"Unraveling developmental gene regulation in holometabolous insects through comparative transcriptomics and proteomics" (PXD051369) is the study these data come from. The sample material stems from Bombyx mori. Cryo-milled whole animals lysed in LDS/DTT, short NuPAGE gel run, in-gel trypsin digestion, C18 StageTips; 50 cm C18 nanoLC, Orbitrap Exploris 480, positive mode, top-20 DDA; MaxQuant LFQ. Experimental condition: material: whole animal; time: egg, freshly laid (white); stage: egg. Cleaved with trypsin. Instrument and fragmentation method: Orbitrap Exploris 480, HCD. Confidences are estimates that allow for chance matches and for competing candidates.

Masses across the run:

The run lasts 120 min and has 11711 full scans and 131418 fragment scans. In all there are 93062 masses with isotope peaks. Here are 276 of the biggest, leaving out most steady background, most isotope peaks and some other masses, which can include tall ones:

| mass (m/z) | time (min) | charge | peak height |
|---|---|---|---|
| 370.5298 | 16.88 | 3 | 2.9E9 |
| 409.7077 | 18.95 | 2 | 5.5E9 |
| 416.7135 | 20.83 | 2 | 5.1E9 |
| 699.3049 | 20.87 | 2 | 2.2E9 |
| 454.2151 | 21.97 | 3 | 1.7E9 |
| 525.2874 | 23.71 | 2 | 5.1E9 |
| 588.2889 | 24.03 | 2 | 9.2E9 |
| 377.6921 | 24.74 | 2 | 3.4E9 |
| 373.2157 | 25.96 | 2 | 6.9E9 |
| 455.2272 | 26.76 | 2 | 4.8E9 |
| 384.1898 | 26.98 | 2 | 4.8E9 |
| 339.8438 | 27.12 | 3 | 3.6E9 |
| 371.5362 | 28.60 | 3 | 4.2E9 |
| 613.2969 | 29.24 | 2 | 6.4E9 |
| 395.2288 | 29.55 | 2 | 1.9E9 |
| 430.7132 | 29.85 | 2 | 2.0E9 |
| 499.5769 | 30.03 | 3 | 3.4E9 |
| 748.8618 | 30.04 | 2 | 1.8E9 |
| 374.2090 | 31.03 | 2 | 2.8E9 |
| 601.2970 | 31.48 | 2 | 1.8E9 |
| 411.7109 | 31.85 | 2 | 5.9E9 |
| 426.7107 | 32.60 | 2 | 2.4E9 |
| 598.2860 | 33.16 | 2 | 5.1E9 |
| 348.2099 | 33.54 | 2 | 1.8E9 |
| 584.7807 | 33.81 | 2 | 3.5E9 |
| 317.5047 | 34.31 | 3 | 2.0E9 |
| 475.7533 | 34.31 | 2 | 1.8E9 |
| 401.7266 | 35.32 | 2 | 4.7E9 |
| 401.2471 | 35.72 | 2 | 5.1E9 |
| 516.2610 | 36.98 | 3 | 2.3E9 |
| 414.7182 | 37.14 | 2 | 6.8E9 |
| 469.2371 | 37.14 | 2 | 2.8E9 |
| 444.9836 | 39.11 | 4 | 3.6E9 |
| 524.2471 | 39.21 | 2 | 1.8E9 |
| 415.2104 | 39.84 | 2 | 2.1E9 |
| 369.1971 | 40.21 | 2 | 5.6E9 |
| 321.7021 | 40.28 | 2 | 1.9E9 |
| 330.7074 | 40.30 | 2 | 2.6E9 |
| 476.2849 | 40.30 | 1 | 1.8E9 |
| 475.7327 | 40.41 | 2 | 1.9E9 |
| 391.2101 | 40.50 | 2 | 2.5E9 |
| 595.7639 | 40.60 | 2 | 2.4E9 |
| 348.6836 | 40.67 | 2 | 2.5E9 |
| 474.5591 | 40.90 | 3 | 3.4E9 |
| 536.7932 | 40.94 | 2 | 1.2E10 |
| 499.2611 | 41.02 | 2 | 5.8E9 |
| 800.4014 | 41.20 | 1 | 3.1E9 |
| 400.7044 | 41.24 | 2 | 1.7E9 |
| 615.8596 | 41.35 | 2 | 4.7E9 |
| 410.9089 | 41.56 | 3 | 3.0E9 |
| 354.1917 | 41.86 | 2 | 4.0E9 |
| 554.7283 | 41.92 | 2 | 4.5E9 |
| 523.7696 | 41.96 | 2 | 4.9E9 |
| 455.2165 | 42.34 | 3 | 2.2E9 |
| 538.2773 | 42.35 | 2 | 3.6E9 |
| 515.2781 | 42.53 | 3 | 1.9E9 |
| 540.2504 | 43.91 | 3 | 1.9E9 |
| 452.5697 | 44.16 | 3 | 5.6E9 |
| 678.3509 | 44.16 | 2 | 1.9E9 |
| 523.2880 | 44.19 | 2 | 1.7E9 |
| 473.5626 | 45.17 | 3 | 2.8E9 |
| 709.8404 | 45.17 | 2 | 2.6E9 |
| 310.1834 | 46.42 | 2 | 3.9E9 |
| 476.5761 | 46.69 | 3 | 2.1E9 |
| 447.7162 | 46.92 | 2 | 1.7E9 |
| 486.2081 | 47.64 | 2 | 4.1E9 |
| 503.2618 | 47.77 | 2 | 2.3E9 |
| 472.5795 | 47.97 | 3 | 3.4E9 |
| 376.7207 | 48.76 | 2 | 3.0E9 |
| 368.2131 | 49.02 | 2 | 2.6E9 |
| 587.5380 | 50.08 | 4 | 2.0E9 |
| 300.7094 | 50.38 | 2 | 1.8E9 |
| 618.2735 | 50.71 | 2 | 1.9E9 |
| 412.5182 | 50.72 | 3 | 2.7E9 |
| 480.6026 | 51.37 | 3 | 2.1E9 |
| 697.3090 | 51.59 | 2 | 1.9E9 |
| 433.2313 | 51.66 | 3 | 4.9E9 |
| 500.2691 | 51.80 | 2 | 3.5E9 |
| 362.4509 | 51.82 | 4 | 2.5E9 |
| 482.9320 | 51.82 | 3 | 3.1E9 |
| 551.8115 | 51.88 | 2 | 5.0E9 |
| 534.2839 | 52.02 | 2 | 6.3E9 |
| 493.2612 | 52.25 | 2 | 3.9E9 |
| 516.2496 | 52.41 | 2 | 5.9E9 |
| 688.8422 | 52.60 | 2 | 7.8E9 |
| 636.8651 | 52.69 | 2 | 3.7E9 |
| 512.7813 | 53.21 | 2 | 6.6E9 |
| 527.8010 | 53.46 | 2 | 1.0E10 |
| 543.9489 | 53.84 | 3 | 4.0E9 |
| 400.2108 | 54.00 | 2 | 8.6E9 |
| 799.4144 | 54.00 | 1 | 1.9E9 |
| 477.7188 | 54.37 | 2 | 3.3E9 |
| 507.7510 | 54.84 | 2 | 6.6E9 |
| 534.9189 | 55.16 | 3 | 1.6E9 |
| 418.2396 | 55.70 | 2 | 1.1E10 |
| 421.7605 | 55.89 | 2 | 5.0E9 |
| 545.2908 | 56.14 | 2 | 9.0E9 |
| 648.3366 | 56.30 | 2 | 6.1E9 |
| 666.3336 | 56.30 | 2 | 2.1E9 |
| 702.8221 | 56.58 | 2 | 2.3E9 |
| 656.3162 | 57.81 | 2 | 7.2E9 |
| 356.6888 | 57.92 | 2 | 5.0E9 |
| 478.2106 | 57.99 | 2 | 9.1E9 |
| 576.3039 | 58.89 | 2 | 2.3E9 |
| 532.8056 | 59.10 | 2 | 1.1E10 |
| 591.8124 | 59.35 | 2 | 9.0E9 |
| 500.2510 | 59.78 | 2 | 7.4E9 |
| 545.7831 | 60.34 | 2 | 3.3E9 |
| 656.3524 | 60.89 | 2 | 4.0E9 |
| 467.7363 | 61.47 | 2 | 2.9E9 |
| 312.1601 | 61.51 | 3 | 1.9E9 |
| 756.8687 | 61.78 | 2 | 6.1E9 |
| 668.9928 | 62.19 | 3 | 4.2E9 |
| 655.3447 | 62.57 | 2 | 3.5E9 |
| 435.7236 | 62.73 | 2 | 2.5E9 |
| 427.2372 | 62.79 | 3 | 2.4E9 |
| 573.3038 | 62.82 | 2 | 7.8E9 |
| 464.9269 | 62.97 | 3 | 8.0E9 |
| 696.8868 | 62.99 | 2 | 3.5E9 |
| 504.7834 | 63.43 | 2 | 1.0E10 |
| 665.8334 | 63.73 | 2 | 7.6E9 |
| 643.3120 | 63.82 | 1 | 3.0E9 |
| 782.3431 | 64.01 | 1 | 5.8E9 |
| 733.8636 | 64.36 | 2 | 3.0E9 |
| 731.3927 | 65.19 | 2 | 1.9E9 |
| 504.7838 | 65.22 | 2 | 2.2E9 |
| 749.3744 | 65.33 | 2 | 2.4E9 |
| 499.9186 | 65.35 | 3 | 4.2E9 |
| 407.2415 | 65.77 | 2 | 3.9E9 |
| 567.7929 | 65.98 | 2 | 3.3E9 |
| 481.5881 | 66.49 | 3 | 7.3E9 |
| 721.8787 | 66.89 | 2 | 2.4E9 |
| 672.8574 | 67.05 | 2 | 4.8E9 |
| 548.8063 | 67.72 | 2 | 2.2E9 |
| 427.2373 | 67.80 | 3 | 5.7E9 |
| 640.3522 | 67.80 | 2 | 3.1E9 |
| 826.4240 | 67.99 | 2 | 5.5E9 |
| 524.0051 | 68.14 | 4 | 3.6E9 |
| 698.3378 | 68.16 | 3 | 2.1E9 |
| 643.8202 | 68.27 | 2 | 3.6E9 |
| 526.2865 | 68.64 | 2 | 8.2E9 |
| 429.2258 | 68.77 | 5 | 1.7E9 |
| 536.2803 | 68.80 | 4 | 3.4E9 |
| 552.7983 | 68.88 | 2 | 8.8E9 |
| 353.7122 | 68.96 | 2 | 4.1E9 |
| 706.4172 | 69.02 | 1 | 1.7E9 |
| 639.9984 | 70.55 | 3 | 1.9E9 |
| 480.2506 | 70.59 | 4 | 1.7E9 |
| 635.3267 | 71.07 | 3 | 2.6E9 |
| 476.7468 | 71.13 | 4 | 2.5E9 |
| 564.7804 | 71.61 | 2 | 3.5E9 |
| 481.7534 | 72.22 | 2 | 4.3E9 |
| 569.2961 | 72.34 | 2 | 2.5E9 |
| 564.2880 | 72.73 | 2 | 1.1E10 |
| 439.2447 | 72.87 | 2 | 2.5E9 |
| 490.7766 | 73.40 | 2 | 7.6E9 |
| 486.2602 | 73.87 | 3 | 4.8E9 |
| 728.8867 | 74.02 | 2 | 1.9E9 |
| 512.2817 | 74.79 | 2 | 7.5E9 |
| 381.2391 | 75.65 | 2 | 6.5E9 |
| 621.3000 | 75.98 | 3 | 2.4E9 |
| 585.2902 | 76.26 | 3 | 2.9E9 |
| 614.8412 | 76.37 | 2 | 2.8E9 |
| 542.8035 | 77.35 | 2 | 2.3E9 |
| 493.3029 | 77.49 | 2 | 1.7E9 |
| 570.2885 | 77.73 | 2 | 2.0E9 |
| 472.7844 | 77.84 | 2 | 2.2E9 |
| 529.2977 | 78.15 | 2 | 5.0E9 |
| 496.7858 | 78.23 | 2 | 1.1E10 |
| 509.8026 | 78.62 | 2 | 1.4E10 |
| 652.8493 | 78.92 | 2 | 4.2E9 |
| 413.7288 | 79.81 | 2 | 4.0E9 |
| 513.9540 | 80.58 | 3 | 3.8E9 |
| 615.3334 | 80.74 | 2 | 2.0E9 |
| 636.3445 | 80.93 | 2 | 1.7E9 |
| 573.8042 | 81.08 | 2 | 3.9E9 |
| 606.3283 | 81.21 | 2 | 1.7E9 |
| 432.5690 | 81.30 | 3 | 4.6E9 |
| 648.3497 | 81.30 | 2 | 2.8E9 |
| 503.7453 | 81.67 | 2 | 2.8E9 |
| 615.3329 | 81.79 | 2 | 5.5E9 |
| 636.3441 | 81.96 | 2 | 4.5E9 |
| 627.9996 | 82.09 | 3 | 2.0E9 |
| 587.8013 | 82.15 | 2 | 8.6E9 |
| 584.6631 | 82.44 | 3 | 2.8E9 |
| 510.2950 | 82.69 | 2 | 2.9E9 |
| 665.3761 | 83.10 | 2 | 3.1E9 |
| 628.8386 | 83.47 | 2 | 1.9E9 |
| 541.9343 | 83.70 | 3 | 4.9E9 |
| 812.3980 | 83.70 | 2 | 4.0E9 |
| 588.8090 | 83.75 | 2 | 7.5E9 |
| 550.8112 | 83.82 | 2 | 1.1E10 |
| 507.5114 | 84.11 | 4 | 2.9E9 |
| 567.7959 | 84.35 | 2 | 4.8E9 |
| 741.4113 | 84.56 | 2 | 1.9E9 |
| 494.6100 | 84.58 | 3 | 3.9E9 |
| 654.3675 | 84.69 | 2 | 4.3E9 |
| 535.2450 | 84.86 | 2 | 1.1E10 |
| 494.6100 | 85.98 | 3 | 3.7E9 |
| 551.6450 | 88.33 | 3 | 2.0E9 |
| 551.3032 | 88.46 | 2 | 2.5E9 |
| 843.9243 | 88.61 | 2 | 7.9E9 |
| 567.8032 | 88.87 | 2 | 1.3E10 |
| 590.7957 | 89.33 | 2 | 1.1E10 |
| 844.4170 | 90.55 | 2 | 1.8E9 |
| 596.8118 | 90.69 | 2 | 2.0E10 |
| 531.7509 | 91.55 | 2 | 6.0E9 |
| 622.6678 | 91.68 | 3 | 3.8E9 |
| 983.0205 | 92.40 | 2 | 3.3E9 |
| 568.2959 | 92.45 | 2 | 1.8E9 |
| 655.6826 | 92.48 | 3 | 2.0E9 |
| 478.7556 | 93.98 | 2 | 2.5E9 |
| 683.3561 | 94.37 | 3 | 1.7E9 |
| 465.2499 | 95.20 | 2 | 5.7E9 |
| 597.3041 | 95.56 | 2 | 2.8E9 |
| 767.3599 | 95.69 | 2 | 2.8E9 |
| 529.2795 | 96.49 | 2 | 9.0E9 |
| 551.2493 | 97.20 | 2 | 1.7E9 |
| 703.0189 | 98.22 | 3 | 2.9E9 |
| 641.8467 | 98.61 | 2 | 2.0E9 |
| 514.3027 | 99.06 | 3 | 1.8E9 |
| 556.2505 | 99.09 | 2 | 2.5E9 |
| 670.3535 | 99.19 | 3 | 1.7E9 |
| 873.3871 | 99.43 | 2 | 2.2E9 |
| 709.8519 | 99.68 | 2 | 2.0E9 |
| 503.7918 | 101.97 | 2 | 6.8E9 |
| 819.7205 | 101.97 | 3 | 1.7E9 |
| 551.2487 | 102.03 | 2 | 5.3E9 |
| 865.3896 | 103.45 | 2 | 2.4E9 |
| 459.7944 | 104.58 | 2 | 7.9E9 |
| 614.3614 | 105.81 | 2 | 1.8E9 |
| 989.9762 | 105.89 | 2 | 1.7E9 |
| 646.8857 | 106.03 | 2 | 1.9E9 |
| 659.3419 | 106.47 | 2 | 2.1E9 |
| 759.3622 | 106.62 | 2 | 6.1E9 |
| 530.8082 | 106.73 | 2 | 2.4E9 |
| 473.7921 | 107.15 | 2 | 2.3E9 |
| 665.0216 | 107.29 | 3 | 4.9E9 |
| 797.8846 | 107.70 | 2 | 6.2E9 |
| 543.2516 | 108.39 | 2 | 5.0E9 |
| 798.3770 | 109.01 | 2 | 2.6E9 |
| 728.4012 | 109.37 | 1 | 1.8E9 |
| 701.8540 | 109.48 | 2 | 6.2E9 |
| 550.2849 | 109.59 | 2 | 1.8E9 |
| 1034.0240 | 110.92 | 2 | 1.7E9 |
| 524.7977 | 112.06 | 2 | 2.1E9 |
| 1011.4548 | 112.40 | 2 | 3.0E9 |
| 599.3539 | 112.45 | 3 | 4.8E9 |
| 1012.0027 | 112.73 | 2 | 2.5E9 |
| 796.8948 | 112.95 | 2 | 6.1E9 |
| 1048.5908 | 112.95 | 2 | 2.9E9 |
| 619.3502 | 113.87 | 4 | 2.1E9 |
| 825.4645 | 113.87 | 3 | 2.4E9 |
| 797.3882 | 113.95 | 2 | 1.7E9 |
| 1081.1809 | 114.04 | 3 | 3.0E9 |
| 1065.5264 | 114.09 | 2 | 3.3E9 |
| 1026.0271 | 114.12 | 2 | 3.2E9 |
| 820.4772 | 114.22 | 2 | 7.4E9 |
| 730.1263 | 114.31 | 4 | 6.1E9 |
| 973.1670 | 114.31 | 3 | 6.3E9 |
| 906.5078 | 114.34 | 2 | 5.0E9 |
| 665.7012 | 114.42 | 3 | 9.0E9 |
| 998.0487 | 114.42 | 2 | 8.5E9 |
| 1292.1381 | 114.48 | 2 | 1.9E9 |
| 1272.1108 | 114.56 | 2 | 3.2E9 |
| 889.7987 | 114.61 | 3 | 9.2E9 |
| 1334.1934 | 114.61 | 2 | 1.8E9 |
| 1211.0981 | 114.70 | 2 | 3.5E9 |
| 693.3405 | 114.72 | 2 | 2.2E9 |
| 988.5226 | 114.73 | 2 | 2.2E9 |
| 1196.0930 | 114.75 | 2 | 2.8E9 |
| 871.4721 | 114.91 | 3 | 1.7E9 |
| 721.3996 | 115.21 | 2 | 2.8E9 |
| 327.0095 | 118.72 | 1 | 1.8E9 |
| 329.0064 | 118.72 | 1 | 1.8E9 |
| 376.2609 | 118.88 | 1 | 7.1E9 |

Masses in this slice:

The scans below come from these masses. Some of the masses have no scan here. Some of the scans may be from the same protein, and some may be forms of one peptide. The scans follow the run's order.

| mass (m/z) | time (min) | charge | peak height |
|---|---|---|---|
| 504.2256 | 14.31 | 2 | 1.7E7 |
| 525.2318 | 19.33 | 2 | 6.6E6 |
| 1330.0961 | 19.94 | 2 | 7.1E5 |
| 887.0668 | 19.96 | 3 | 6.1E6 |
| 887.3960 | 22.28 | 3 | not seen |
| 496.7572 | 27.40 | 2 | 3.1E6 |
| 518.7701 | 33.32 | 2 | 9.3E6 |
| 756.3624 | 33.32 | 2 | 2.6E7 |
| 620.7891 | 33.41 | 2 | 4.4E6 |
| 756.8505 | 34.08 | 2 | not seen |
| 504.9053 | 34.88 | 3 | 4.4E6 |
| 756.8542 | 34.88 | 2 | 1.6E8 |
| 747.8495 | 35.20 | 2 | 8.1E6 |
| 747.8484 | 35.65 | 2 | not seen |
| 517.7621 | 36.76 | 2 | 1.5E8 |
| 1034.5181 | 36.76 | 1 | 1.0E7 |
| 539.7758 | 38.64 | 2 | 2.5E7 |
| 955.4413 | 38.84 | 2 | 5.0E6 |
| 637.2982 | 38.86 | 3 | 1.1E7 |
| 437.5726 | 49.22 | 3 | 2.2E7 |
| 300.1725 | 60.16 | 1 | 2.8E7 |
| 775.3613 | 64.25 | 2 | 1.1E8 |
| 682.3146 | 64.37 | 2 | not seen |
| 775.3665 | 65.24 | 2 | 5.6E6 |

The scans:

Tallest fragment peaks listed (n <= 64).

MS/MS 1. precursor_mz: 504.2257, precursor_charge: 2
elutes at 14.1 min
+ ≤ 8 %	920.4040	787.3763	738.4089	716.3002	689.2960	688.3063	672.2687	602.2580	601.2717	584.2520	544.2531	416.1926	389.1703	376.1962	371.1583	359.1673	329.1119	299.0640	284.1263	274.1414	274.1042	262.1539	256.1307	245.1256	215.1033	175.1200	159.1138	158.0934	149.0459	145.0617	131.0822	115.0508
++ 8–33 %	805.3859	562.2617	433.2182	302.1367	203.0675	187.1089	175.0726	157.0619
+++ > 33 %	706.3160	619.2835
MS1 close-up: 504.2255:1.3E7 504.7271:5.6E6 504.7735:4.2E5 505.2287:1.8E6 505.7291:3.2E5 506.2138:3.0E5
First choice: SDVSGEGNSR (prob. 99%)
Source protein: Cuticle protein (A0A8R2R2C0)
Interpreted peaks: 145.0617 internal-SG; 158.0934 y1-NH3; 159.1138 internal-VS-CO; 175.0726 a2; 175.1200 y1; 187.1089 internal-VS; 203.0675 b2; 215.1033 internal-DV; 245.1256 y2-NH3; 262.1539 y2; 274.1042 internal-SGE; 274.1414 a3; 284.1263 b3-H2O; 302.1367 b3; 359.1673 y3-NH3; 371.1583 b4-H2O; 376.1962 y3; 389.1703 b4; 416.1926 y4-NH3; 433.2182 y4; 544.2531 y5-H2O; 562.2617 y5; 601.2717 y6-H2O; 602.2580 y6-NH3; 619.2835 y6; 688.3063 y7-H2O; 689.2960 y7-NH3; 706.3160 y7; 787.3763 y8-H2O; 805.3859 y8; 920.4040 y9

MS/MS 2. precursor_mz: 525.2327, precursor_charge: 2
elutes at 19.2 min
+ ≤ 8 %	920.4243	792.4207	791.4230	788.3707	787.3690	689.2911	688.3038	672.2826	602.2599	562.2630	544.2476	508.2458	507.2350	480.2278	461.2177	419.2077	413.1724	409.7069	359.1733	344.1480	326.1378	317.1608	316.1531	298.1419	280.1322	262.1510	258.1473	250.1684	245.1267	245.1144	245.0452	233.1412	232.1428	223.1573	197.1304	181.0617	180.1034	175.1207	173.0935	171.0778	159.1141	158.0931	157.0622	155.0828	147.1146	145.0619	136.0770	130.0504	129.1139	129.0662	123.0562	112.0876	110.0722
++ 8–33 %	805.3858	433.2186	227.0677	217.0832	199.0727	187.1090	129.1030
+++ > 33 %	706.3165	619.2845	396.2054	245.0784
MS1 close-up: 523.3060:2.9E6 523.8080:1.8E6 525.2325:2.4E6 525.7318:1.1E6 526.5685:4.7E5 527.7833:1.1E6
Relative to scan 1, the neutral mass is about 42.01 Da heavier. Recurring here: scan 1's y1, y2, y4, y5, y6, y7 and y8. Moved by the same mass: that scan's b2 to 245.0784, b3 to 344.1480.
First choice: [Acetyl]-SDVSGEGNSR (prob. 85%)
Source protein: Cuticle protein (A0A8R2R2C0)
Interpreted peaks: 112.0876 imm R-NH3; 129.1139 imm R; 130.0504 b1; 145.0619 internal-SG; 158.0931 y1-NH3; 159.1141 internal-VS-CO; 175.1207 y1; 187.1090 internal-VS; 217.0832 a2; 227.0677 b2-H2O; 245.0784 b2; 245.1267 y2-NH3; 262.1510 y2; 316.1531 a3; 326.1378 b3-H2O; 344.1480 b3; 359.1733 y3-NH3; 413.1724 b4-H2O; 433.2186 y4; 544.2476 y5-H2O; 562.2630 y5; 602.2599 y6-NH3; 619.2845 y6; 688.3038 y7-H2O; 689.2911 y7-NH3; 706.3165 y7; 787.3690 y8-H2O; 805.3858 y8

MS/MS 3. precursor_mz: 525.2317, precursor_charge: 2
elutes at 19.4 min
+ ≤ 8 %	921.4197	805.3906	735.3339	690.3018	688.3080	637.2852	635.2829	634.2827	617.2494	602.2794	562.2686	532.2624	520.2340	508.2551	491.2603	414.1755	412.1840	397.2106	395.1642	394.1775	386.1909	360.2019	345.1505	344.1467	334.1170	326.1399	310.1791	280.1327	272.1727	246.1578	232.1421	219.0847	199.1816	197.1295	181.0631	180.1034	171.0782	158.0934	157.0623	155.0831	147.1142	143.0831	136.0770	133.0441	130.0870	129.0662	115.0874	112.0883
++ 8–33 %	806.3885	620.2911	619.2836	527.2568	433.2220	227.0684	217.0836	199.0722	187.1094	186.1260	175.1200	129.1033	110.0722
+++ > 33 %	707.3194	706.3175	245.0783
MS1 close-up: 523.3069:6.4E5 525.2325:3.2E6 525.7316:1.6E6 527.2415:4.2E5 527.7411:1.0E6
Same precursor as scan 2 and at about the same time. The peaks in common include that scan's b2, b3, y1, y4, y5, y6, y7 and y8.
First choice: [Acetyl]-SDVSGEGNSR (prob. 80%)
Source protein: Cuticle protein (A0A8R2R2C0), if the peptide is right
Interpreted peaks: 112.0883 imm R-NH3; 158.0934 y1-NH3; 175.1200 y1; 217.0836 a2; 227.0684 b2-H2O; 245.0783 b2; 326.1399 b3-H2O; 344.1467 b3; 345.1505 y7-NH3^2+; 433.2220 y4; 562.2686 y5; 617.2494 b6; 619.2836 y6; 688.3080 y7-H2O; 706.3175 y7; 805.3906 y8

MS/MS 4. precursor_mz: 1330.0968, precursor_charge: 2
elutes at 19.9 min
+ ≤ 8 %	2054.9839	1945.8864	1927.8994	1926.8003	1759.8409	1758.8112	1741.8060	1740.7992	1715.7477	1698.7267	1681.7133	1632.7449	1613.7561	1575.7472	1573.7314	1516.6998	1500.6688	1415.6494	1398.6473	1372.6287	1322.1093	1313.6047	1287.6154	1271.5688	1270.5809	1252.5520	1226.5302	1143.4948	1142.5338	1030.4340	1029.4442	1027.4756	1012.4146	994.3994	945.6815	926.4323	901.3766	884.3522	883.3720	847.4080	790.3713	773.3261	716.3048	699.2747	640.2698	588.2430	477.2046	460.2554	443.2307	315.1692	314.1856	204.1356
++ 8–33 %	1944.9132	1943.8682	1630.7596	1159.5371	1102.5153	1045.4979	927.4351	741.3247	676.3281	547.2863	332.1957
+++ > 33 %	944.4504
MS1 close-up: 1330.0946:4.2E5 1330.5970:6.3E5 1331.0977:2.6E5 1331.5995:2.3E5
First choice: NSGSGGQQGQQGGTQQGGTPGNESQQGK (prob. 99%)
Source protein: Cuticle protein (A0A8R2R2C0)
Interpreted peaks: 204.1356 y2; 314.1856 y3-H2O; 315.1692 y3-NH3; 332.1957 y3; 443.2307 y4-NH3; 460.2554 y4; 547.2863 y5; 588.2430 b7; 676.3281 y6; 699.2747 b8-NH3; 716.3048 b8; 773.3261 b9; 790.3713 y7; 847.4080 y8; 883.3720 b10-H2O; 884.3522 b10-NH3; 901.3766 b10; 926.4323 y9-H2O; 927.4351 y9-NH3; 944.4504 y9; 1012.4146 b11-NH3; 1027.4756 y10-H2O; 1029.4442 b11; 1045.4979 y10; 1102.5153 y11; 1142.5338 y12-NH3; 1143.4948 b13; 1159.5371 y12; 1226.5302 b14-H2O; 1270.5809 y13-NH3; 1287.6154 y13; 1398.6473 y14-NH3; 1415.6494 y14; 1500.6688 b16; 1516.6998 y15; 1573.7314 y16; 1613.7561 y17-NH3; 1630.7596 y17; 1698.7267 b19-NH3; 1715.7477 b19; 1740.7992 y18-H2O; 1741.8060 y18-NH3; 1758.8112 y18; 1943.8682 y20

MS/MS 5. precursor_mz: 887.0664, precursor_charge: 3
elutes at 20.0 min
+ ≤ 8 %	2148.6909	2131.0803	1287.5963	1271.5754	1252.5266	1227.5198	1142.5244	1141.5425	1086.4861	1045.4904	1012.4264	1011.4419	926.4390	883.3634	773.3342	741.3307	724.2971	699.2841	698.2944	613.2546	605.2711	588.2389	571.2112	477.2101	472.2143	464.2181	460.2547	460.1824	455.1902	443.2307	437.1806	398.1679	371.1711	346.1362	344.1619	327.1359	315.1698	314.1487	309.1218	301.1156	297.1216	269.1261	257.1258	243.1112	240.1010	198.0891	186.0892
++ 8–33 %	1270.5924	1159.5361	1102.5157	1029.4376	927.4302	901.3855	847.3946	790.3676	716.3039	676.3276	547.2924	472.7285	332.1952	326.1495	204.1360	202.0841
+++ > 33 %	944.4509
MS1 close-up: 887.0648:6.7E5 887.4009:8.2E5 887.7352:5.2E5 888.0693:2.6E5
Same neutral mass as scan 4, in a different charge state and at about the same time. Shared peaks include scan 4's y6, y7, y8, y9, y10, y11, y12 and y13.
First choice: NSGSGGQQGQQGGTQQGGTPGNESQQGK (prob. 99%)
Source protein: Cuticle protein (A0A8R2R2C0)
Interpreted peaks: 186.0892 internal-GQ; 202.0841 b2; 204.1360 y2; 243.1112 internal-GGQ; 257.1258 internal-QQ; 269.1261 internal-PGN; 301.1156 internal-GNE; 314.1487 internal-GQQ; 315.1698 y3-NH3; 332.1952 y3; 346.1362 b4; 371.1711 internal-GGQQ; 398.1679 internal-PGNE; 443.2307 y4-NH3; 460.1824 b6; 460.2547 y4; 464.2181 y9-NH3^2+; 472.7285 y9^2+; 547.2924 y5; 571.2112 b7-NH3; 588.2389 b7; 676.3276 y6; 698.2944 b8-H2O; 699.2841 b8-NH3; 716.3039 b8; 773.3342 y7-NH3; 790.3676 y7; 847.3946 y8; 883.3634 b10-H2O; 901.3855 b10; 926.4390 y9-H2O; 927.4302 y9-NH3; 944.4509 y9; 1011.4419 b11-H2O; 1012.4264 b11-NH3; 1029.4376 b11; 1045.4904 y10; 1102.5157 y11; 1141.5425 y12-H2O; 1142.5244 y12-NH3; 1159.5361 y12; 1227.5198 b14-NH3; 1270.5924 y13-NH3; 1287.5963 y13

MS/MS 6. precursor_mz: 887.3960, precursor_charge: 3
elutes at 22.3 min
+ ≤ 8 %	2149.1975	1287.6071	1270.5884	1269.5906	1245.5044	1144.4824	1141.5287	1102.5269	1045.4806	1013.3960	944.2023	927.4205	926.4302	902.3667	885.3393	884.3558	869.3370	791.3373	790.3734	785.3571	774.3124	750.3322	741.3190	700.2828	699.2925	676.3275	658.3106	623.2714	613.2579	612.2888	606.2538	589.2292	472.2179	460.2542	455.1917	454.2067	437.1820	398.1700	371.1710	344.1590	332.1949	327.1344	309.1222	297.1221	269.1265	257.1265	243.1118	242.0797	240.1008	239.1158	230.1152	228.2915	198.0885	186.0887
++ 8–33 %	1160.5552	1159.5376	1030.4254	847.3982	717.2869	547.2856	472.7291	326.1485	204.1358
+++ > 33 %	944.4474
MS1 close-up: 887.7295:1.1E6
Compared with scan 4, the neutral mass is about 0.99 Da heavier. Shared peaks include scan 4's y6, y7, y8, y9, y10, y11, y12 and y13. Shifted by that mass: scan 4's b7 to 589.2292, b8 to 717.2869, b9 to 774.3124, b10 to 902.3667, b11 to 1030.4254.
First choice: N[Deamidated]SGSGGQQGQQGGTQQGGTPGNESQQGK (prob. 90%); else NSGSGGQ[Deamidated]QGQQGGTQQGGTPGNESQQGK (prob. 5%)
The fragments leave the site open.
Source protein: Cuticle protein (A0A8R2R2C0)
Interpreted peaks for the first candidate: 186.0887 internal-GQ; 204.1358 y2; 230.1152 internal-TQ; 242.0797 b3-H2O; 243.1118 internal-GGQ; 257.1265 internal-QQ; 269.1265 internal-PGN; 326.1485 internal-SQQ-H2O; 332.1949 y3; 344.1590 internal-SQQ; 371.1710 internal-GGQQ; 398.1700 internal-PGNE; 460.2542 y4; 472.7291 y9^2+; 547.2856 y5; 589.2292 b7; 613.2579 internal-PGNESQ; 658.3106 y6-H2O; 676.3275 y6; 717.2869 b8; 750.3322 y15-NH3^2+; 774.3124 b9; 790.3734 y7; 847.3982 y8; 884.3558 b10-H2O; 885.3393 b10-NH3; 902.3667 b10; 926.4302 y9-H2O; 927.4205 y9-NH3; 944.4474 y9; 1013.3960 b11-NH3; 1030.4254 b11; 1045.4806 y10; 1102.5269 y11; 1141.5287 y12-H2O; 1144.4824 b13; 1159.5376 y12; 1245.5044 b14; 1269.5906 y13-H2O; 1270.5884 y13-NH3; 1287.6071 y13

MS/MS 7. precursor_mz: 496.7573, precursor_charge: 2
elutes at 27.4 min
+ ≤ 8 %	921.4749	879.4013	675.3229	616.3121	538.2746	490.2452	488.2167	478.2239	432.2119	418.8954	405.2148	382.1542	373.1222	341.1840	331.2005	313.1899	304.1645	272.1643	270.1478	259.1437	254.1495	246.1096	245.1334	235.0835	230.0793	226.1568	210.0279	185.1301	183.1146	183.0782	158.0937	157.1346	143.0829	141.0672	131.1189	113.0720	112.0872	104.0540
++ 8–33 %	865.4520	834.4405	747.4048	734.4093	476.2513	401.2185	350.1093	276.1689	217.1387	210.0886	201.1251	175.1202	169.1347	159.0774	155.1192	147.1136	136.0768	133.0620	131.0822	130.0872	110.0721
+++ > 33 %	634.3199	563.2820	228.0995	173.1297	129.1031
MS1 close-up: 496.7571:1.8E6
First choice: ASSLASAETR (prob. 99%)
Source protein: Cuticle protein (A0A8R2R2C0)
Interpreted peaks: 112.0872 imm R-NH3; 131.0822 a2; 141.0672 b2-H2O; 157.1346 internal-LA-CO; 158.0937 y1-NH3; 159.0774 b2; 173.1297 internal-SL-CO; 175.1202 y1; 183.1146 internal-SL-H2O; 185.1301 internal-LA; 201.1251 internal-SL; 228.0995 b3-H2O; 246.1096 b3; 254.1495 internal-SLA-H2O; 259.1437 y2-NH3; 272.1643 internal-SLA; 276.1689 y2; 341.1840 b4-H2O; 405.2148 y3; 476.2513 y4; 563.2820 y5; 616.3121 y6-H2O; 634.3199 y6; 747.4048 y7; 834.4405 y8; 921.4749 y9

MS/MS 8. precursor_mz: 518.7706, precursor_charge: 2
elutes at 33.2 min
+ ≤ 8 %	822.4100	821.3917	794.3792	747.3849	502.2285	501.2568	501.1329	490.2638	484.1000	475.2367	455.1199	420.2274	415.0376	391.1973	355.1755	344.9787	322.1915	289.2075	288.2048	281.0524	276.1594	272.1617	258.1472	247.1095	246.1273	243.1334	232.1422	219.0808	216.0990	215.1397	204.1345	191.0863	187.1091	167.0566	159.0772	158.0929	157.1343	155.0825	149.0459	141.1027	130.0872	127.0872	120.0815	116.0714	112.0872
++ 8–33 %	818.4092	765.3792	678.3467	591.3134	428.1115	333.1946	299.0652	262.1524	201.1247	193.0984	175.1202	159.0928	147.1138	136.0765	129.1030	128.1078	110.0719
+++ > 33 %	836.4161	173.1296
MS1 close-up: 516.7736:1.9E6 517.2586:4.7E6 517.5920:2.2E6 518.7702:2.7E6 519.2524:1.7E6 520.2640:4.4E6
First choice: SIASSTVESR (prob. 99%)
Source protein: Cuticle protein (A0A8R2R2C0)
Interpreted peaks: 112.0872 imm R-NH3; 158.0929 y1-NH3; 159.0772 internal-AS; 173.1296 a2; 175.1202 y1; 201.1247 b2; 262.1524 y2; 272.1617 b3; 391.1973 y3; 490.2638 y4; 591.3134 y5; 678.3467 y6; 765.3792 y7; 818.4092 y8-H2O; 836.4161 y8

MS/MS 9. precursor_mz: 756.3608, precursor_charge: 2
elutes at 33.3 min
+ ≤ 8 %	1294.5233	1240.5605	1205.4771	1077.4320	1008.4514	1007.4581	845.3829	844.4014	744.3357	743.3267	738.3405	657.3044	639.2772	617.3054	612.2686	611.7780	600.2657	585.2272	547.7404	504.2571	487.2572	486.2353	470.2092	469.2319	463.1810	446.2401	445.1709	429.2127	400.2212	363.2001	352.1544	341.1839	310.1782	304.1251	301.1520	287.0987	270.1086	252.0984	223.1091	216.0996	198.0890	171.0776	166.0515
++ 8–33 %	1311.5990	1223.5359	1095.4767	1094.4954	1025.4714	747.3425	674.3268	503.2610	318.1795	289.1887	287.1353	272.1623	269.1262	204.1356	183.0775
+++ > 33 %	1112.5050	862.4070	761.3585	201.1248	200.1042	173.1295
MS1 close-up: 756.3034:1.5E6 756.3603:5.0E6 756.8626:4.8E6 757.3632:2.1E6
First choice: SIAQSYTSGNGQNGK (prob. 99%)
Source protein: Cuticle protein (A0A8R2R2C0)
Interpreted peaks: 173.1295 a2; 198.0890 internal-QS-H2O; 200.1042 internal-AQ; 201.1248 b2; 204.1356 y2; 216.0996 internal-QS; 269.1262 internal-AQS-H2O; 272.1623 b3; 287.1353 internal-AQS; 301.1520 y3-NH3; 318.1795 y3; 352.1544 internal-SYT; 400.2212 b4; 429.2127 y4-NH3; 446.2401 y4; 486.2353 y5-NH3; 487.2572 b5; 503.2610 y5; 611.7780 y12-H2O^2+; 612.2686 y12-NH3^2+; 617.3054 y6; 657.3044 y7-NH3; 674.3268 y7; 744.3357 y8-NH3; 761.3585 y8; 844.4014 y9-H2O; 845.3829 y9-NH3; 862.4070 y9; 1007.4581 y10-H2O; 1008.4514 y10-NH3; 1025.4714 y10; 1094.4954 y11-H2O; 1095.4767 y11-NH3; 1112.5050 y11; 1223.5359 y12-NH3; 1240.5605 y12; 1311.5990 y13

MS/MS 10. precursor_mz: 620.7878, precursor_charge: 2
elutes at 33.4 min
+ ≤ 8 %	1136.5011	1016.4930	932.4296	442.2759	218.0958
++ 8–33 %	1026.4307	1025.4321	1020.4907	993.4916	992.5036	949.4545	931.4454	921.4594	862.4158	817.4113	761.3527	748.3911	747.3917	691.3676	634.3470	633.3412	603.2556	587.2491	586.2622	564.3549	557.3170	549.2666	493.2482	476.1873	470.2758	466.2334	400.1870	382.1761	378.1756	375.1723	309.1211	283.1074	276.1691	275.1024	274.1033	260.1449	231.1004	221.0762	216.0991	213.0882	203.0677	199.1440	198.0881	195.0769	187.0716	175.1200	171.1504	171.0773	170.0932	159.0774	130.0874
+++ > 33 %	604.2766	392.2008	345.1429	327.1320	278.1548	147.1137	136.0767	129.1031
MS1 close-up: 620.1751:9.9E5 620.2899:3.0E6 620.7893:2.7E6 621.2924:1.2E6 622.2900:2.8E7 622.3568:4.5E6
First choice: QSYTSGNGQNGK (prob. 55%)
Source protein: Cuticle protein (A0A8R2R2C0), if the peptide is right
Interpreted peaks: 129.1031 y1-H2O; 130.0874 y1-NH3; 136.0767 imm Y; 147.1137 y1; 198.0881 b2-H2O; 216.0991 b2; 761.3527 y8; 862.4158 y9

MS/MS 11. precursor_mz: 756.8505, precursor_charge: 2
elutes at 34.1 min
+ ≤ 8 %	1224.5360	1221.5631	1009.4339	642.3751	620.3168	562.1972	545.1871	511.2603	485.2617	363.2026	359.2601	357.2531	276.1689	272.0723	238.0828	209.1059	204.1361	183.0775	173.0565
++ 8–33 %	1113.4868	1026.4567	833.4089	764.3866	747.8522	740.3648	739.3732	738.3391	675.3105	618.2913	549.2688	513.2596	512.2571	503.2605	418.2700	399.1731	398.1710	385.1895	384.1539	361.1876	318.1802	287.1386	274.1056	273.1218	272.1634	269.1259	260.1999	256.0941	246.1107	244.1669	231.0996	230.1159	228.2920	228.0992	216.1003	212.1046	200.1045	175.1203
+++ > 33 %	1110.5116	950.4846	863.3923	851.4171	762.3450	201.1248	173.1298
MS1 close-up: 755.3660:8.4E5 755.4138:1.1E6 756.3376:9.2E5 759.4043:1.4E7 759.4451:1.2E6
Against scan 9, this peptide measures about 0.98 Da heavier. Shared peaks include scan 9's b2, b3, y2, y3 and y5. Moved by the same mass: that scan's y6 to 618.2913, y7 to 675.3105, y8 to 762.3450, y9 to 863.3923, y10 to 1026.4567.
First choice: SIAQSYTSGN[Deamidated]GQNGK (prob. 98%)
Source protein: Cuticle protein (A0A8R2R2C0)
Interpreted peaks: 173.1298 a2; 201.1248 b2; 204.1361 y2; 228.0992 internal-TSG-H2O; 244.1669 a3; 246.1107 internal-TSG; 269.1259 internal-AQS-H2O; 272.1634 b3; 287.1386 internal-AQS; 318.1802 y3; 503.2605 y5; 618.2913 y6; 675.3105 y7; 747.8522 precursor-H2O^2+; 762.3450 y8; 863.3923 y9; 1009.4339 y10-NH3; 1026.4567 y10; 1113.4868 y11

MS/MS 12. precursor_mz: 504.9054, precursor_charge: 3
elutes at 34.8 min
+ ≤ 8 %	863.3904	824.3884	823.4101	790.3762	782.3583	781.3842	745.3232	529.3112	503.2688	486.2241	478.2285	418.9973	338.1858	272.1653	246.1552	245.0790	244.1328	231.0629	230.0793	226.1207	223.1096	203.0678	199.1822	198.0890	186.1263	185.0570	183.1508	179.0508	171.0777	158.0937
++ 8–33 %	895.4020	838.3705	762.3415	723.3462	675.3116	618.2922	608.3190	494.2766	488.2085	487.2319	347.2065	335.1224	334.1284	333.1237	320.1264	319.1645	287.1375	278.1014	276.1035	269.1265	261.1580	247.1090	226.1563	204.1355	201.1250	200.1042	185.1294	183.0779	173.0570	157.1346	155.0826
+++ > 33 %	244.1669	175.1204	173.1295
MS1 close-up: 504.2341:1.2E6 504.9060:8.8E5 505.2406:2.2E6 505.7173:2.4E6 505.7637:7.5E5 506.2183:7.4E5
Same neutral mass as scan 11, at another charge. A modification may sit on another residue here, which would move the fragments between the two sites. The peaks in common include that scan's b2, b3, y2, y6, y7, y8 and y9.
First choice: SIAQSYTSGNGQN[Deamidated]GK (prob. 80%); else SIAQSYTSGN[Deamidated]GQNGK (prob. 15%)
The fragments leave the site open.
Source protein: Cuticle protein (A0A8R2R2C0)
Interpreted peaks for the first candidate: 173.1295 a2; 186.1263 y2-H2O; 201.1250 b2; 204.1355 y2; 244.1669 a3; 269.1265 internal-AQS-H2O; 272.1653 b3; 287.1375 internal-AQS; 319.1645 y3; 618.2922 y6; 675.3116 y7; 745.3232 y8-NH3; 762.3415 y8; 863.3904 y9

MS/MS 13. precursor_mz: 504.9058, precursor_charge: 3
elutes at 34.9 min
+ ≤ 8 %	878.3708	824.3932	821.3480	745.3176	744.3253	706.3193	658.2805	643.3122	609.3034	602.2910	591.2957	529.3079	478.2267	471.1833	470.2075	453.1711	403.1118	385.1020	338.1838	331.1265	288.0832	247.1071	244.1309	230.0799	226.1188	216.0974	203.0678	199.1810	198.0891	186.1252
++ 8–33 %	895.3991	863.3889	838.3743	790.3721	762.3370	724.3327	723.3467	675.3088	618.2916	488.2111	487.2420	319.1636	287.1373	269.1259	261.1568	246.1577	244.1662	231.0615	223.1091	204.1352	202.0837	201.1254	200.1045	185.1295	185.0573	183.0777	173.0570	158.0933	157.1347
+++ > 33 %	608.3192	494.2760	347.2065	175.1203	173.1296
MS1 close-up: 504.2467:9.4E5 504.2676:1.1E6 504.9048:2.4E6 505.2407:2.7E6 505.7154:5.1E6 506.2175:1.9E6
Same neutral mass as scan 11, at another charge. A modification may sit on another residue here, which would move the fragments between the two sites. Shared peaks include that scan's b2, y2, y6, y7, y8 and y9.
First choice: SIAQSYTSGNGQN[Deamidated]GK (prob. 98%)
Source protein: Cuticle protein (A0A8R2R2C0)
Interpreted peaks: 173.1296 a2; 186.1252 y2-H2O; 201.1254 b2; 204.1352 y2; 244.1662 a3; 269.1259 internal-AQS-H2O; 287.1373 internal-AQS; 319.1636 y3; 487.2420 b5; 618.2916 y6; 658.2805 y7-NH3; 675.3088 y7; 744.3253 y8-H2O; 745.3176 y8-NH3; 762.3370 y8; 863.3889 y9; 895.3991 b9

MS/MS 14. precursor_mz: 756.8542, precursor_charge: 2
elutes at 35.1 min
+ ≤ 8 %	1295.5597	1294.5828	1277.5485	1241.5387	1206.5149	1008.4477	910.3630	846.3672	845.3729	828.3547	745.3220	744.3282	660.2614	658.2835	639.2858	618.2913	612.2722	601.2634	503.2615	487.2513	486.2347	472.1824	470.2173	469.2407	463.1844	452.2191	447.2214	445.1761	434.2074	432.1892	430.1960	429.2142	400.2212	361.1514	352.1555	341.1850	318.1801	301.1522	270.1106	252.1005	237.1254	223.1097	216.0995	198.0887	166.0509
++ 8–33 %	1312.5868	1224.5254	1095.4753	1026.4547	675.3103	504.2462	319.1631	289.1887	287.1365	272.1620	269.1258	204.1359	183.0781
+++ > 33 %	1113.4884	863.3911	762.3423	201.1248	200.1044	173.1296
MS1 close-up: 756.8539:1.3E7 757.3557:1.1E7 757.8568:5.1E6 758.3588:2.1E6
Same neutral mass as scan 13, in a different charge state and at about the same time. Recurring here: that scan's b2, b5, y2, y3, y6, y7, y8 and y9.
First choice: SIAQSYTSGNGQN[Deamidated]GK (prob. 95%)
Source protein: Cuticle protein (A0A8R2R2C0)
Interpreted peaks: 173.1296 a2; 198.0887 internal-QS-H2O; 200.1044 internal-AQ; 201.1248 b2; 204.1359 y2; 216.0995 internal-QS; 269.1258 internal-AQS-H2O; 272.1620 b3; 287.1365 internal-AQS; 301.1522 y3-H2O; 319.1631 y3; 352.1555 internal-SYT; 400.2212 b4; 429.2142 y4-H2O; 430.1960 y4-NH3; 447.2214 y4; 469.2407 b5-H2O; 487.2513 b5; 504.2462 y5; 601.2634 y6-NH3; 612.2722 y12-H2O^2+; 618.2913 y6; 658.2835 y7-NH3; 675.3103 y7; 744.3282 y8-H2O; 745.3220 y8-NH3; 762.3423 y8; 845.3729 y9-H2O; 846.3672 y9-NH3; 863.3911 y9; 1008.4477 y10-H2O; 1026.4547 y10; 1095.4753 y11-H2O; 1113.4884 y11; 1224.5254 y12-NH3; 1241.5387 y12; 1294.5828 y13-H2O; 1295.5597 y13-NH3; 1312.5868 y13

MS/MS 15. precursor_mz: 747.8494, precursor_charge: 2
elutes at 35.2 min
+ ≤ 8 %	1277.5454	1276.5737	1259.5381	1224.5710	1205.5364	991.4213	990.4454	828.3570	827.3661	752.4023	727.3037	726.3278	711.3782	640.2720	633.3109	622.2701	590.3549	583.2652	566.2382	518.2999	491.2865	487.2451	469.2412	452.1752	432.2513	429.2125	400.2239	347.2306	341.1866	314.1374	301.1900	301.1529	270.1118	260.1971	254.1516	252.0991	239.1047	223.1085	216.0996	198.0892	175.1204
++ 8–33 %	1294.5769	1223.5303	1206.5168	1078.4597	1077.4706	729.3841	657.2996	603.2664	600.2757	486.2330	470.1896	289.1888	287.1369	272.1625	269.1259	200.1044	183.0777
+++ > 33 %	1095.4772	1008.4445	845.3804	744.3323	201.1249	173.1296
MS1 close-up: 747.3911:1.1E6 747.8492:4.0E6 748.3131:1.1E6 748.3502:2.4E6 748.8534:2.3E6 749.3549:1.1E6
Against scan 9, the neutral mass is about 17.02 Da lighter. Shared peaks include scan 9's b2, b3 and b4. Shifted by that mass: that scan's y3 to 301.1529, y4 to 429.2125, y5 to 486.2330, y6 to 600.2757, y7 to 657.2996.
First choice: SIAQSYTSGNGQN[Ammonia-loss]GK (prob. 65%); else SIAQSYTSGNGQ[Ammonia-loss]NGK (prob. 10%)
The fragments leave the site open.
Source protein: Cuticle protein (A0A8R2R2C0), if the peptide is right
Interpreted peaks for the first candidate: 173.1296 a2; 198.0892 internal-QS-H2O; 200.1044 internal-AQ; 201.1249 b2; 216.0996 internal-QS; 254.1516 b3-H2O; 269.1259 internal-AQS-H2O; 272.1625 b3; 287.1369 internal-AQS; 301.1529 y3; 400.2239 b4; 429.2125 y4; 469.2412 b5-H2O; 486.2330 y5; 600.2757 y6; 603.2664 y12-H2O^2+; 640.2720 y7-NH3; 657.2996 y7; 726.3278 y8-H2O; 727.3037 y8-NH3; 744.3323 y8; 827.3661 y9-H2O; 828.3570 y9-NH3; 845.3804 y9; 991.4213 y10-NH3; 1008.4445 y10; 1077.4706 y11-H2O; 1078.4597 y11-NH3; 1095.4772 y11; 1205.5364 y12-H2O; 1206.5168 y12-NH3; 1223.5303 y12; 1276.5737 y13-H2O; 1277.5454 y13-NH3; 1294.5769 y13

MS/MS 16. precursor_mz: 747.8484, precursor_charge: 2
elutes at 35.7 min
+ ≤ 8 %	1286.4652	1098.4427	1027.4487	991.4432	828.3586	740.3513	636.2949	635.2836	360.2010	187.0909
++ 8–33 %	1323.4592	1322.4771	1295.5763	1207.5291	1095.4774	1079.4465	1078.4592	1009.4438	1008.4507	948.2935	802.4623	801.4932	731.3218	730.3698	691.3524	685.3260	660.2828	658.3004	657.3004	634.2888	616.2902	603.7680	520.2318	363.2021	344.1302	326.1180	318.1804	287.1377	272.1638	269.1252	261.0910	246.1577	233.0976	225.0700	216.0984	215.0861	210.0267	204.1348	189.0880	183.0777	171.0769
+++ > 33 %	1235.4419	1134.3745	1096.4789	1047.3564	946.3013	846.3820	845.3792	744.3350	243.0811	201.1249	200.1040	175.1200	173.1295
First choice: SIAQSYTSGN[Ammonia-loss]GQNGK (prob. 45%); else SIAQSYTSGNGQ[Ammonia-loss]NGK (prob. 25%)
The fragments leave the site open.
Source protein: Cuticle protein (A0A8R2R2C0), if the peptide is right
Interpreted peaks for the first candidate: 173.1295 a2; 201.1249 b2; 204.1348 y2; 269.1252 internal-AQS-H2O; 272.1638 b3; 287.1377 internal-AQS; 318.1804 y3; 603.7680 y12-NH3^2+; 657.3004 y7; 744.3350 y8; 828.3586 y9-NH3; 845.3792 y9; 1008.4507 y10; 1078.4592 y11-NH3; 1095.4774 y11

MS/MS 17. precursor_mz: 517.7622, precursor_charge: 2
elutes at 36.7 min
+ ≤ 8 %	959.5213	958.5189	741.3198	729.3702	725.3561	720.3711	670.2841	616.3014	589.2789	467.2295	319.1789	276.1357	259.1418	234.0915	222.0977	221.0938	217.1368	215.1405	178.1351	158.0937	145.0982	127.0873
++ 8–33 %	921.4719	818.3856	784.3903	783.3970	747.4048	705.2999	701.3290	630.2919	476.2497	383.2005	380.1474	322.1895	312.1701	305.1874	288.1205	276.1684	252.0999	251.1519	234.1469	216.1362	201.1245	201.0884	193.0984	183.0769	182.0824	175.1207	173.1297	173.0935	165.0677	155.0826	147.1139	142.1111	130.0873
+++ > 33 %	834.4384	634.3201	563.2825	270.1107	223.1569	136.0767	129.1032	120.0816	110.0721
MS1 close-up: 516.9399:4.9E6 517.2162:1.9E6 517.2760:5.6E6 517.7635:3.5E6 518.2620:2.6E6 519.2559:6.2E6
Against scan 7, the neutral mass is about 42.01 Da heavier. Recurring here: that scan's y1, y2, y4, y5, y6, y7, y8 and y9. Shifted by that mass: that scan's b2 to 201.0884, b3 to 288.1205.
First choice: [Acetyl]-ASSLASAETR (prob. 85%)
Source protein: Cuticle protein (A0A8R2R2C0)
Interpreted peaks: 158.0937 y1-NH3; 173.0935 a2; 175.1207 y1; 183.0769 b2-H2O; 201.0884 b2; 259.1418 y2-NH3; 270.1107 b3-H2O; 276.1684 y2; 288.1205 b3; 476.2497 y4; 563.2825 y5; 634.3201 y6; 747.4048 y7; 834.4384 y8; 921.4719 y9

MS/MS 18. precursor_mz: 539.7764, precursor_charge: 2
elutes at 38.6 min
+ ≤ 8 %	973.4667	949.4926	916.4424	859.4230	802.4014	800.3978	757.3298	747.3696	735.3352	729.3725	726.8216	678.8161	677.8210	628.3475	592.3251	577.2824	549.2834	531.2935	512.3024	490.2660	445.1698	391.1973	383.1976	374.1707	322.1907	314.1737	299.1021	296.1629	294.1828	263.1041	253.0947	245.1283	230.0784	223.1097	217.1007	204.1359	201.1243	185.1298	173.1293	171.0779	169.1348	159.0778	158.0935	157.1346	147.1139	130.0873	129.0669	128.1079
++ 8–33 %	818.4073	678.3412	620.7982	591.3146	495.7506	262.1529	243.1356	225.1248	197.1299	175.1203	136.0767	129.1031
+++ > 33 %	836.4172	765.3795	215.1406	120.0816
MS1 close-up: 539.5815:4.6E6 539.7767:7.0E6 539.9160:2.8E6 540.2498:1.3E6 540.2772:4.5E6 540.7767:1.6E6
Relative to scan 8, this peptide measures about 42.01 Da heavier. Recurring here: that scan's y1, y2, y3, y4, y5, y6, y7 and y8. Shifted by that mass: scan 8's b2 to 243.1356, b3 to 314.1737.
First choice: [Acetyl]-SIASSTVESR (prob. 85%)
Source protein: Cuticle protein (A0A8R2R2C0)
Interpreted peaks: 157.1346 internal-IA-CO; 158.0935 y1-NH3; 159.0778 internal-AS; 173.1293 internal-TV-CO; 175.1203 y1; 185.1298 internal-IA; 201.1243 internal-TV; 215.1406 a2; 225.1248 b2-H2O; 243.1356 b2; 245.1283 y2-NH3; 262.1529 y2; 296.1629 y5^2+; 314.1737 b3; 374.1707 y3-NH3; 383.1976 y7^2+; 391.1973 y3; 490.2660 y4; 591.3146 y5; 678.3412 y6; 747.3696 y7-H2O; 765.3795 y7; 818.4073 y8-H2O; 836.4172 y8

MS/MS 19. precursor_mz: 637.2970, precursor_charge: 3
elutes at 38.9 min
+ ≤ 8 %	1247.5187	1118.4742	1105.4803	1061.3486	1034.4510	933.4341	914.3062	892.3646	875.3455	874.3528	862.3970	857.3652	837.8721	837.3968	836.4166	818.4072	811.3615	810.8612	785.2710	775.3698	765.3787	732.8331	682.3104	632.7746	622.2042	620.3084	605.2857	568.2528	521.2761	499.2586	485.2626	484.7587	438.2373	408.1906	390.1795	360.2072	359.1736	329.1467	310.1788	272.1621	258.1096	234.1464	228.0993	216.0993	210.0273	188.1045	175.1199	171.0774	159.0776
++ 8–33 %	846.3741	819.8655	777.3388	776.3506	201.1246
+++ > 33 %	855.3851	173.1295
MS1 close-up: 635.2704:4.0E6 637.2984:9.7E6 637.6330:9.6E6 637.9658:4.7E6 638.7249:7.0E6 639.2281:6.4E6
Compared with scan 8, this peptide measures about 873.34 Da heavier. The peaks in common include that scan's b2, b3 and y1.
First choice: SIASSTVESRN[Deamidated]GDNNMAR (prob. 99%)
Source protein: Cuticle protein (A0A8R2R2C0)
Interpreted peaks: 159.0776 internal-AS; 173.1295 a2; 175.1199 y1; 201.1246 b2; 272.1621 b3; 568.2528 y10^2+; 605.2857 y5; 632.7746 y11^2+; 682.3104 y12^2+; 732.8331 y13^2+; 776.3506 y14^2+; 777.3388 y7; 810.8612 y15-H2O^2+; 811.3615 y15-H2O^2+ 13C; 819.8655 y15^2+; 846.3741 y16-H2O^2+; 855.3851 y16^2+; 874.3528 y8-H2O; 892.3646 y8; 1118.4742 y10-NH3; 1247.5187 y11-NH3

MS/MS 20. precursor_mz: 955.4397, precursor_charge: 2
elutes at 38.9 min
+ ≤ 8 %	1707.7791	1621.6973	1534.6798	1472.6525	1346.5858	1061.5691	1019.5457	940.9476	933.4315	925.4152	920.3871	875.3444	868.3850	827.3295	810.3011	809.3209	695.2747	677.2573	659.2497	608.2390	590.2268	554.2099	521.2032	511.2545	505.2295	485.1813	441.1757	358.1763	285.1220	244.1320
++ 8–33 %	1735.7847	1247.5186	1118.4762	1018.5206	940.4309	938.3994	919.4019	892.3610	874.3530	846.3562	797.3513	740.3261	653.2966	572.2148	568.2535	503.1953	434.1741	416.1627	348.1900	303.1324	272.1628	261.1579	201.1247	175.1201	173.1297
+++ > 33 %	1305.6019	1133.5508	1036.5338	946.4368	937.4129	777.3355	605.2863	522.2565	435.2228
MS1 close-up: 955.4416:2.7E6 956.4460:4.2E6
Same neutral mass as scan 19, at another charge and at about the same time. Shared peaks include that scan's b2, b3, y1, y5, y7, y8 and y10^2+.
First choice: SIASSTVESRN[Deamidated]GDNNMAR (prob. 90%)
Source protein: Cuticle protein (A0A8R2R2C0)
Interpreted peaks: 173.1297 a2; 175.1201 y1; 201.1247 b2; 272.1628 b3; 568.2535 y10^2+; 605.2863 y5; 777.3355 y7; 868.3850 b17^2+; 874.3530 y8-H2O; 875.3444 y8-NH3; 892.3610 y8; 946.4368 precursor-H2O^2+; 1018.5206 b10; 1118.4762 y10-NH3; 1133.5508 b11; 1247.5186 y11-NH3; 1305.6019 b13; 1346.5858 y12-NH3; 1621.6973 y15-NH3

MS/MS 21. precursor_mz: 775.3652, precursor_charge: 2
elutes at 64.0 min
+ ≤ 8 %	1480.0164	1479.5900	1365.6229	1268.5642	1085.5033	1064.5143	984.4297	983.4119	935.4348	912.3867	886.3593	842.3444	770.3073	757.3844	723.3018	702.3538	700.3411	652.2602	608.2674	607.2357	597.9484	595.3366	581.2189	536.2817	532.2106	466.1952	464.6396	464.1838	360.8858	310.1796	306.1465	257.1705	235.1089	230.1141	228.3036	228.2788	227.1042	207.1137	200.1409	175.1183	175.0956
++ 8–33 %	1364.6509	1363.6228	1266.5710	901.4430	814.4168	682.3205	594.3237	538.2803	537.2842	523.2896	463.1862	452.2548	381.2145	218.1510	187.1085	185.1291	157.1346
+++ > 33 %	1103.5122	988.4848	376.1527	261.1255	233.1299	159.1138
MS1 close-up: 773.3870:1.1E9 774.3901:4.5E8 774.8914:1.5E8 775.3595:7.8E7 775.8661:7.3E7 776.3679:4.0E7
First choice: SVPYDSSGYAAAYAK (prob. 99%)
Source protein: Cuticle protein (A0A8R2R2C0)
Interpreted peaks: 159.1138 a2; 187.1085 b2; 200.1409 y2-H2O; 207.1137 internal-YA-CO; 218.1510 y2; 233.1299 internal-PY-CO; 235.1089 internal-YA; 261.1255 internal-PY; 306.1465 internal-YAA; 376.1527 internal-PYD; 381.2145 y3; 452.2548 y4; 463.1862 internal-PYDS; 523.2896 y5; 594.3237 y6; 607.2357 internal-PYDSSG; 682.3205 y13^2+; 757.3844 y7; 814.4168 y8; 901.4430 y9; 988.4848 y10; 1085.5033 y11-H2O; 1103.5122 y11; 1266.5710 y12; 1363.6228 y13

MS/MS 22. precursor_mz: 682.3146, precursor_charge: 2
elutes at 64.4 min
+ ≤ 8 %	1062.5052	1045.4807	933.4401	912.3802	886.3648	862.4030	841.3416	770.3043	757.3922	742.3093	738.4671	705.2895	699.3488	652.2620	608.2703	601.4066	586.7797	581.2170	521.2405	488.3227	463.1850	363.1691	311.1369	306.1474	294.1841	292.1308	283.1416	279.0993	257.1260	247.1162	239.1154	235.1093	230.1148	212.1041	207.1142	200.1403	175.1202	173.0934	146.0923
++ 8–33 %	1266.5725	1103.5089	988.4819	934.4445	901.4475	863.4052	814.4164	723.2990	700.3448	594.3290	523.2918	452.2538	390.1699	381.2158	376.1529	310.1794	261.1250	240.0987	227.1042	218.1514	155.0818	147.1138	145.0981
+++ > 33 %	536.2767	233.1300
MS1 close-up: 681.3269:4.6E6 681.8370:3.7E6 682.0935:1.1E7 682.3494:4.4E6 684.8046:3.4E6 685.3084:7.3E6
Against scan 21, this peptide measures about 186.10 Da lighter. The peaks in common include scan 21's y5, y6, y7, y8, y9, y10, y11 and y12.
First choice: PYDSSGYAAAYAK (prob. 99%)
Source protein: Cuticle protein (A0A8R2R2C0)
Interpreted peaks: 147.1138 y1; 200.1403 y2-H2O; 207.1142 internal-YA-CO; 218.1514 y2; 233.1300 a2; 235.1093 internal-YA; 261.1250 b2; 279.0993 internal-YD; 292.1308 internal-GYA; 306.1474 internal-YAA; 363.1691 internal-GYAA; 376.1529 b3; 381.2158 y3; 452.2538 y4; 463.1850 b4; 523.2918 y5; 594.3290 y6; 742.3093 a7; 757.3922 y7; 770.3043 b7; 814.4164 y8; 841.3416 b8; 901.4475 y9; 912.3802 b9; 988.4819 y10; 1103.5089 y11; 1266.5725 y12

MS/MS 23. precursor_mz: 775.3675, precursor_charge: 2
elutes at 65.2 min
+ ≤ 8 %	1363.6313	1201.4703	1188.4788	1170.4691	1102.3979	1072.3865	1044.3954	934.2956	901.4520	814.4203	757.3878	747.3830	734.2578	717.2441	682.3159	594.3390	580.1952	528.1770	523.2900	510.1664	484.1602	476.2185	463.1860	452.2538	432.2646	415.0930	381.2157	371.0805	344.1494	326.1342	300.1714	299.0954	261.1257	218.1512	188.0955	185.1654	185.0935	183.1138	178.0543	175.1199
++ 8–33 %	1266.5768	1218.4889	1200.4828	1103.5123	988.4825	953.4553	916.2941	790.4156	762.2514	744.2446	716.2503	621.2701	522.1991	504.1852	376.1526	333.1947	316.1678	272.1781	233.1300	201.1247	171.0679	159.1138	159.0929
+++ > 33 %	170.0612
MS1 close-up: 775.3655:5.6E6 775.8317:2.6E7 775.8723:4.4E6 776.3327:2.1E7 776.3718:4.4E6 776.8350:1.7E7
The same precursor as scan 21. The peaks in common include that scan's y7, y8, y9, y10, y11, y12, y13 and y13^2+.
First choice: SVPYDSSGYAAAYAK (prob. 99%)
Source protein: Cuticle protein (A0A8R2R2C0)
Interpreted peaks: 159.1138 a2; 201.1247 y2-NH3; 218.1512 y2; 381.2157 y3; 452.2538 y4; 523.2900 y5; 594.3390 y6; 682.3159 y13^2+; 757.3878 y7; 814.4203 y8; 901.4520 y9; 988.4825 y10; 1103.5123 y11; 1266.5768 y12; 1363.6313 y13

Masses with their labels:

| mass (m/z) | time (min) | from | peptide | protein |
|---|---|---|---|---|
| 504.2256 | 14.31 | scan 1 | SDVSGEGNSR | Cuticle protein (A0A8R2R2C0) |
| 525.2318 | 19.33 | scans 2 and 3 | [Acetyl]-SDVSGEGNSR | Cuticle protein (A0A8R2R2C0) |
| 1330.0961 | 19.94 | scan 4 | NSGSGGQQGQQGGTQQGGTPGNESQQGK | Cuticle protein (A0A8R2R2C0) |
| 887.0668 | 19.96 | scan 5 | NSGSGGQQGQQGGTQQGGTPGNESQQGK | Cuticle protein (A0A8R2R2C0) |
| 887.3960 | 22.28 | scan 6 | N[Deamidated]SGSGGQQGQQGGTQQGGTPGNESQQGK (site uncertain) | Cuticle protein (A0A8R2R2C0) |
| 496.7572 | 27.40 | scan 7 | ASSLASAETR | Cuticle protein (A0A8R2R2C0) |
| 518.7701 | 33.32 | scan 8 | SIASSTVESR | Cuticle protein (A0A8R2R2C0) |
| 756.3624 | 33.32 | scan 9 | SIAQSYTSGNGQNGK | Cuticle protein (A0A8R2R2C0) |
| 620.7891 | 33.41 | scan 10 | QSYTSGNGQNGK (uncertain) | Cuticle protein (A0A8R2R2C0), if the peptide is right |
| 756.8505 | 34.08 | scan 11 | SIAQSYTSGN[Deamidated]GQNGK | Cuticle protein (A0A8R2R2C0) |
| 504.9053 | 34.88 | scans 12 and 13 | SIAQSYTSGNGQN[Deamidated]GK | Cuticle protein (A0A8R2R2C0) |
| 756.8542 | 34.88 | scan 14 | SIAQSYTSGNGQN[Deamidated]GK | Cuticle protein (A0A8R2R2C0) |
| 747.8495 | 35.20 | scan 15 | SIAQSYTSGNGQN[Ammonia-loss]GK (uncertain) | Cuticle protein (A0A8R2R2C0), if the peptide is right |
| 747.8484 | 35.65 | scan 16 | SIAQSYTSGN[Ammonia-loss]GQNGK (only a guess) | Cuticle protein (A0A8R2R2C0), if the peptide is right |
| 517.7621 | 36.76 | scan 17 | [Acetyl]-ASSLASAETR | Cuticle protein (A0A8R2R2C0) |
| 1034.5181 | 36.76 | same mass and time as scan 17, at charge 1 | [Acetyl]-ASSLASAETR | Cuticle protein (A0A8R2R2C0) |
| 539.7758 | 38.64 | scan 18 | [Acetyl]-SIASSTVESR | Cuticle protein (A0A8R2R2C0) |
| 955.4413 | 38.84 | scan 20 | SIASSTVESRN[Deamidated]GDNNMAR | Cuticle protein (A0A8R2R2C0) |
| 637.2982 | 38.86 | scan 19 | SIASSTVESRN[Deamidated]GDNNMAR | Cuticle protein (A0A8R2R2C0) |
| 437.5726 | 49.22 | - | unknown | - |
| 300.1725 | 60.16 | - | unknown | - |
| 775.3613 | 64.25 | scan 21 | SVPYDSSGYAAAYAK | Cuticle protein (A0A8R2R2C0) |
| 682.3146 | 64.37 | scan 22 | PYDSSGYAAAYAK | Cuticle protein (A0A8R2R2C0) |
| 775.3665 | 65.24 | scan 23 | SVPYDSSGYAAAYAK | Cuticle protein (A0A8R2R2C0) |

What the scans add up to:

- Scans 1, 2, 4, 5, 6, 7, 8, 9, 11, 12, 13, 14, 17, 18, 19, 20, 21, 22 and 23: 8 peptides of Cuticle protein (A0A8R2R2C0). These scans cover residues 58-153 of its 359 residues. Scans 3, 10, 15 and 16 may belong here too.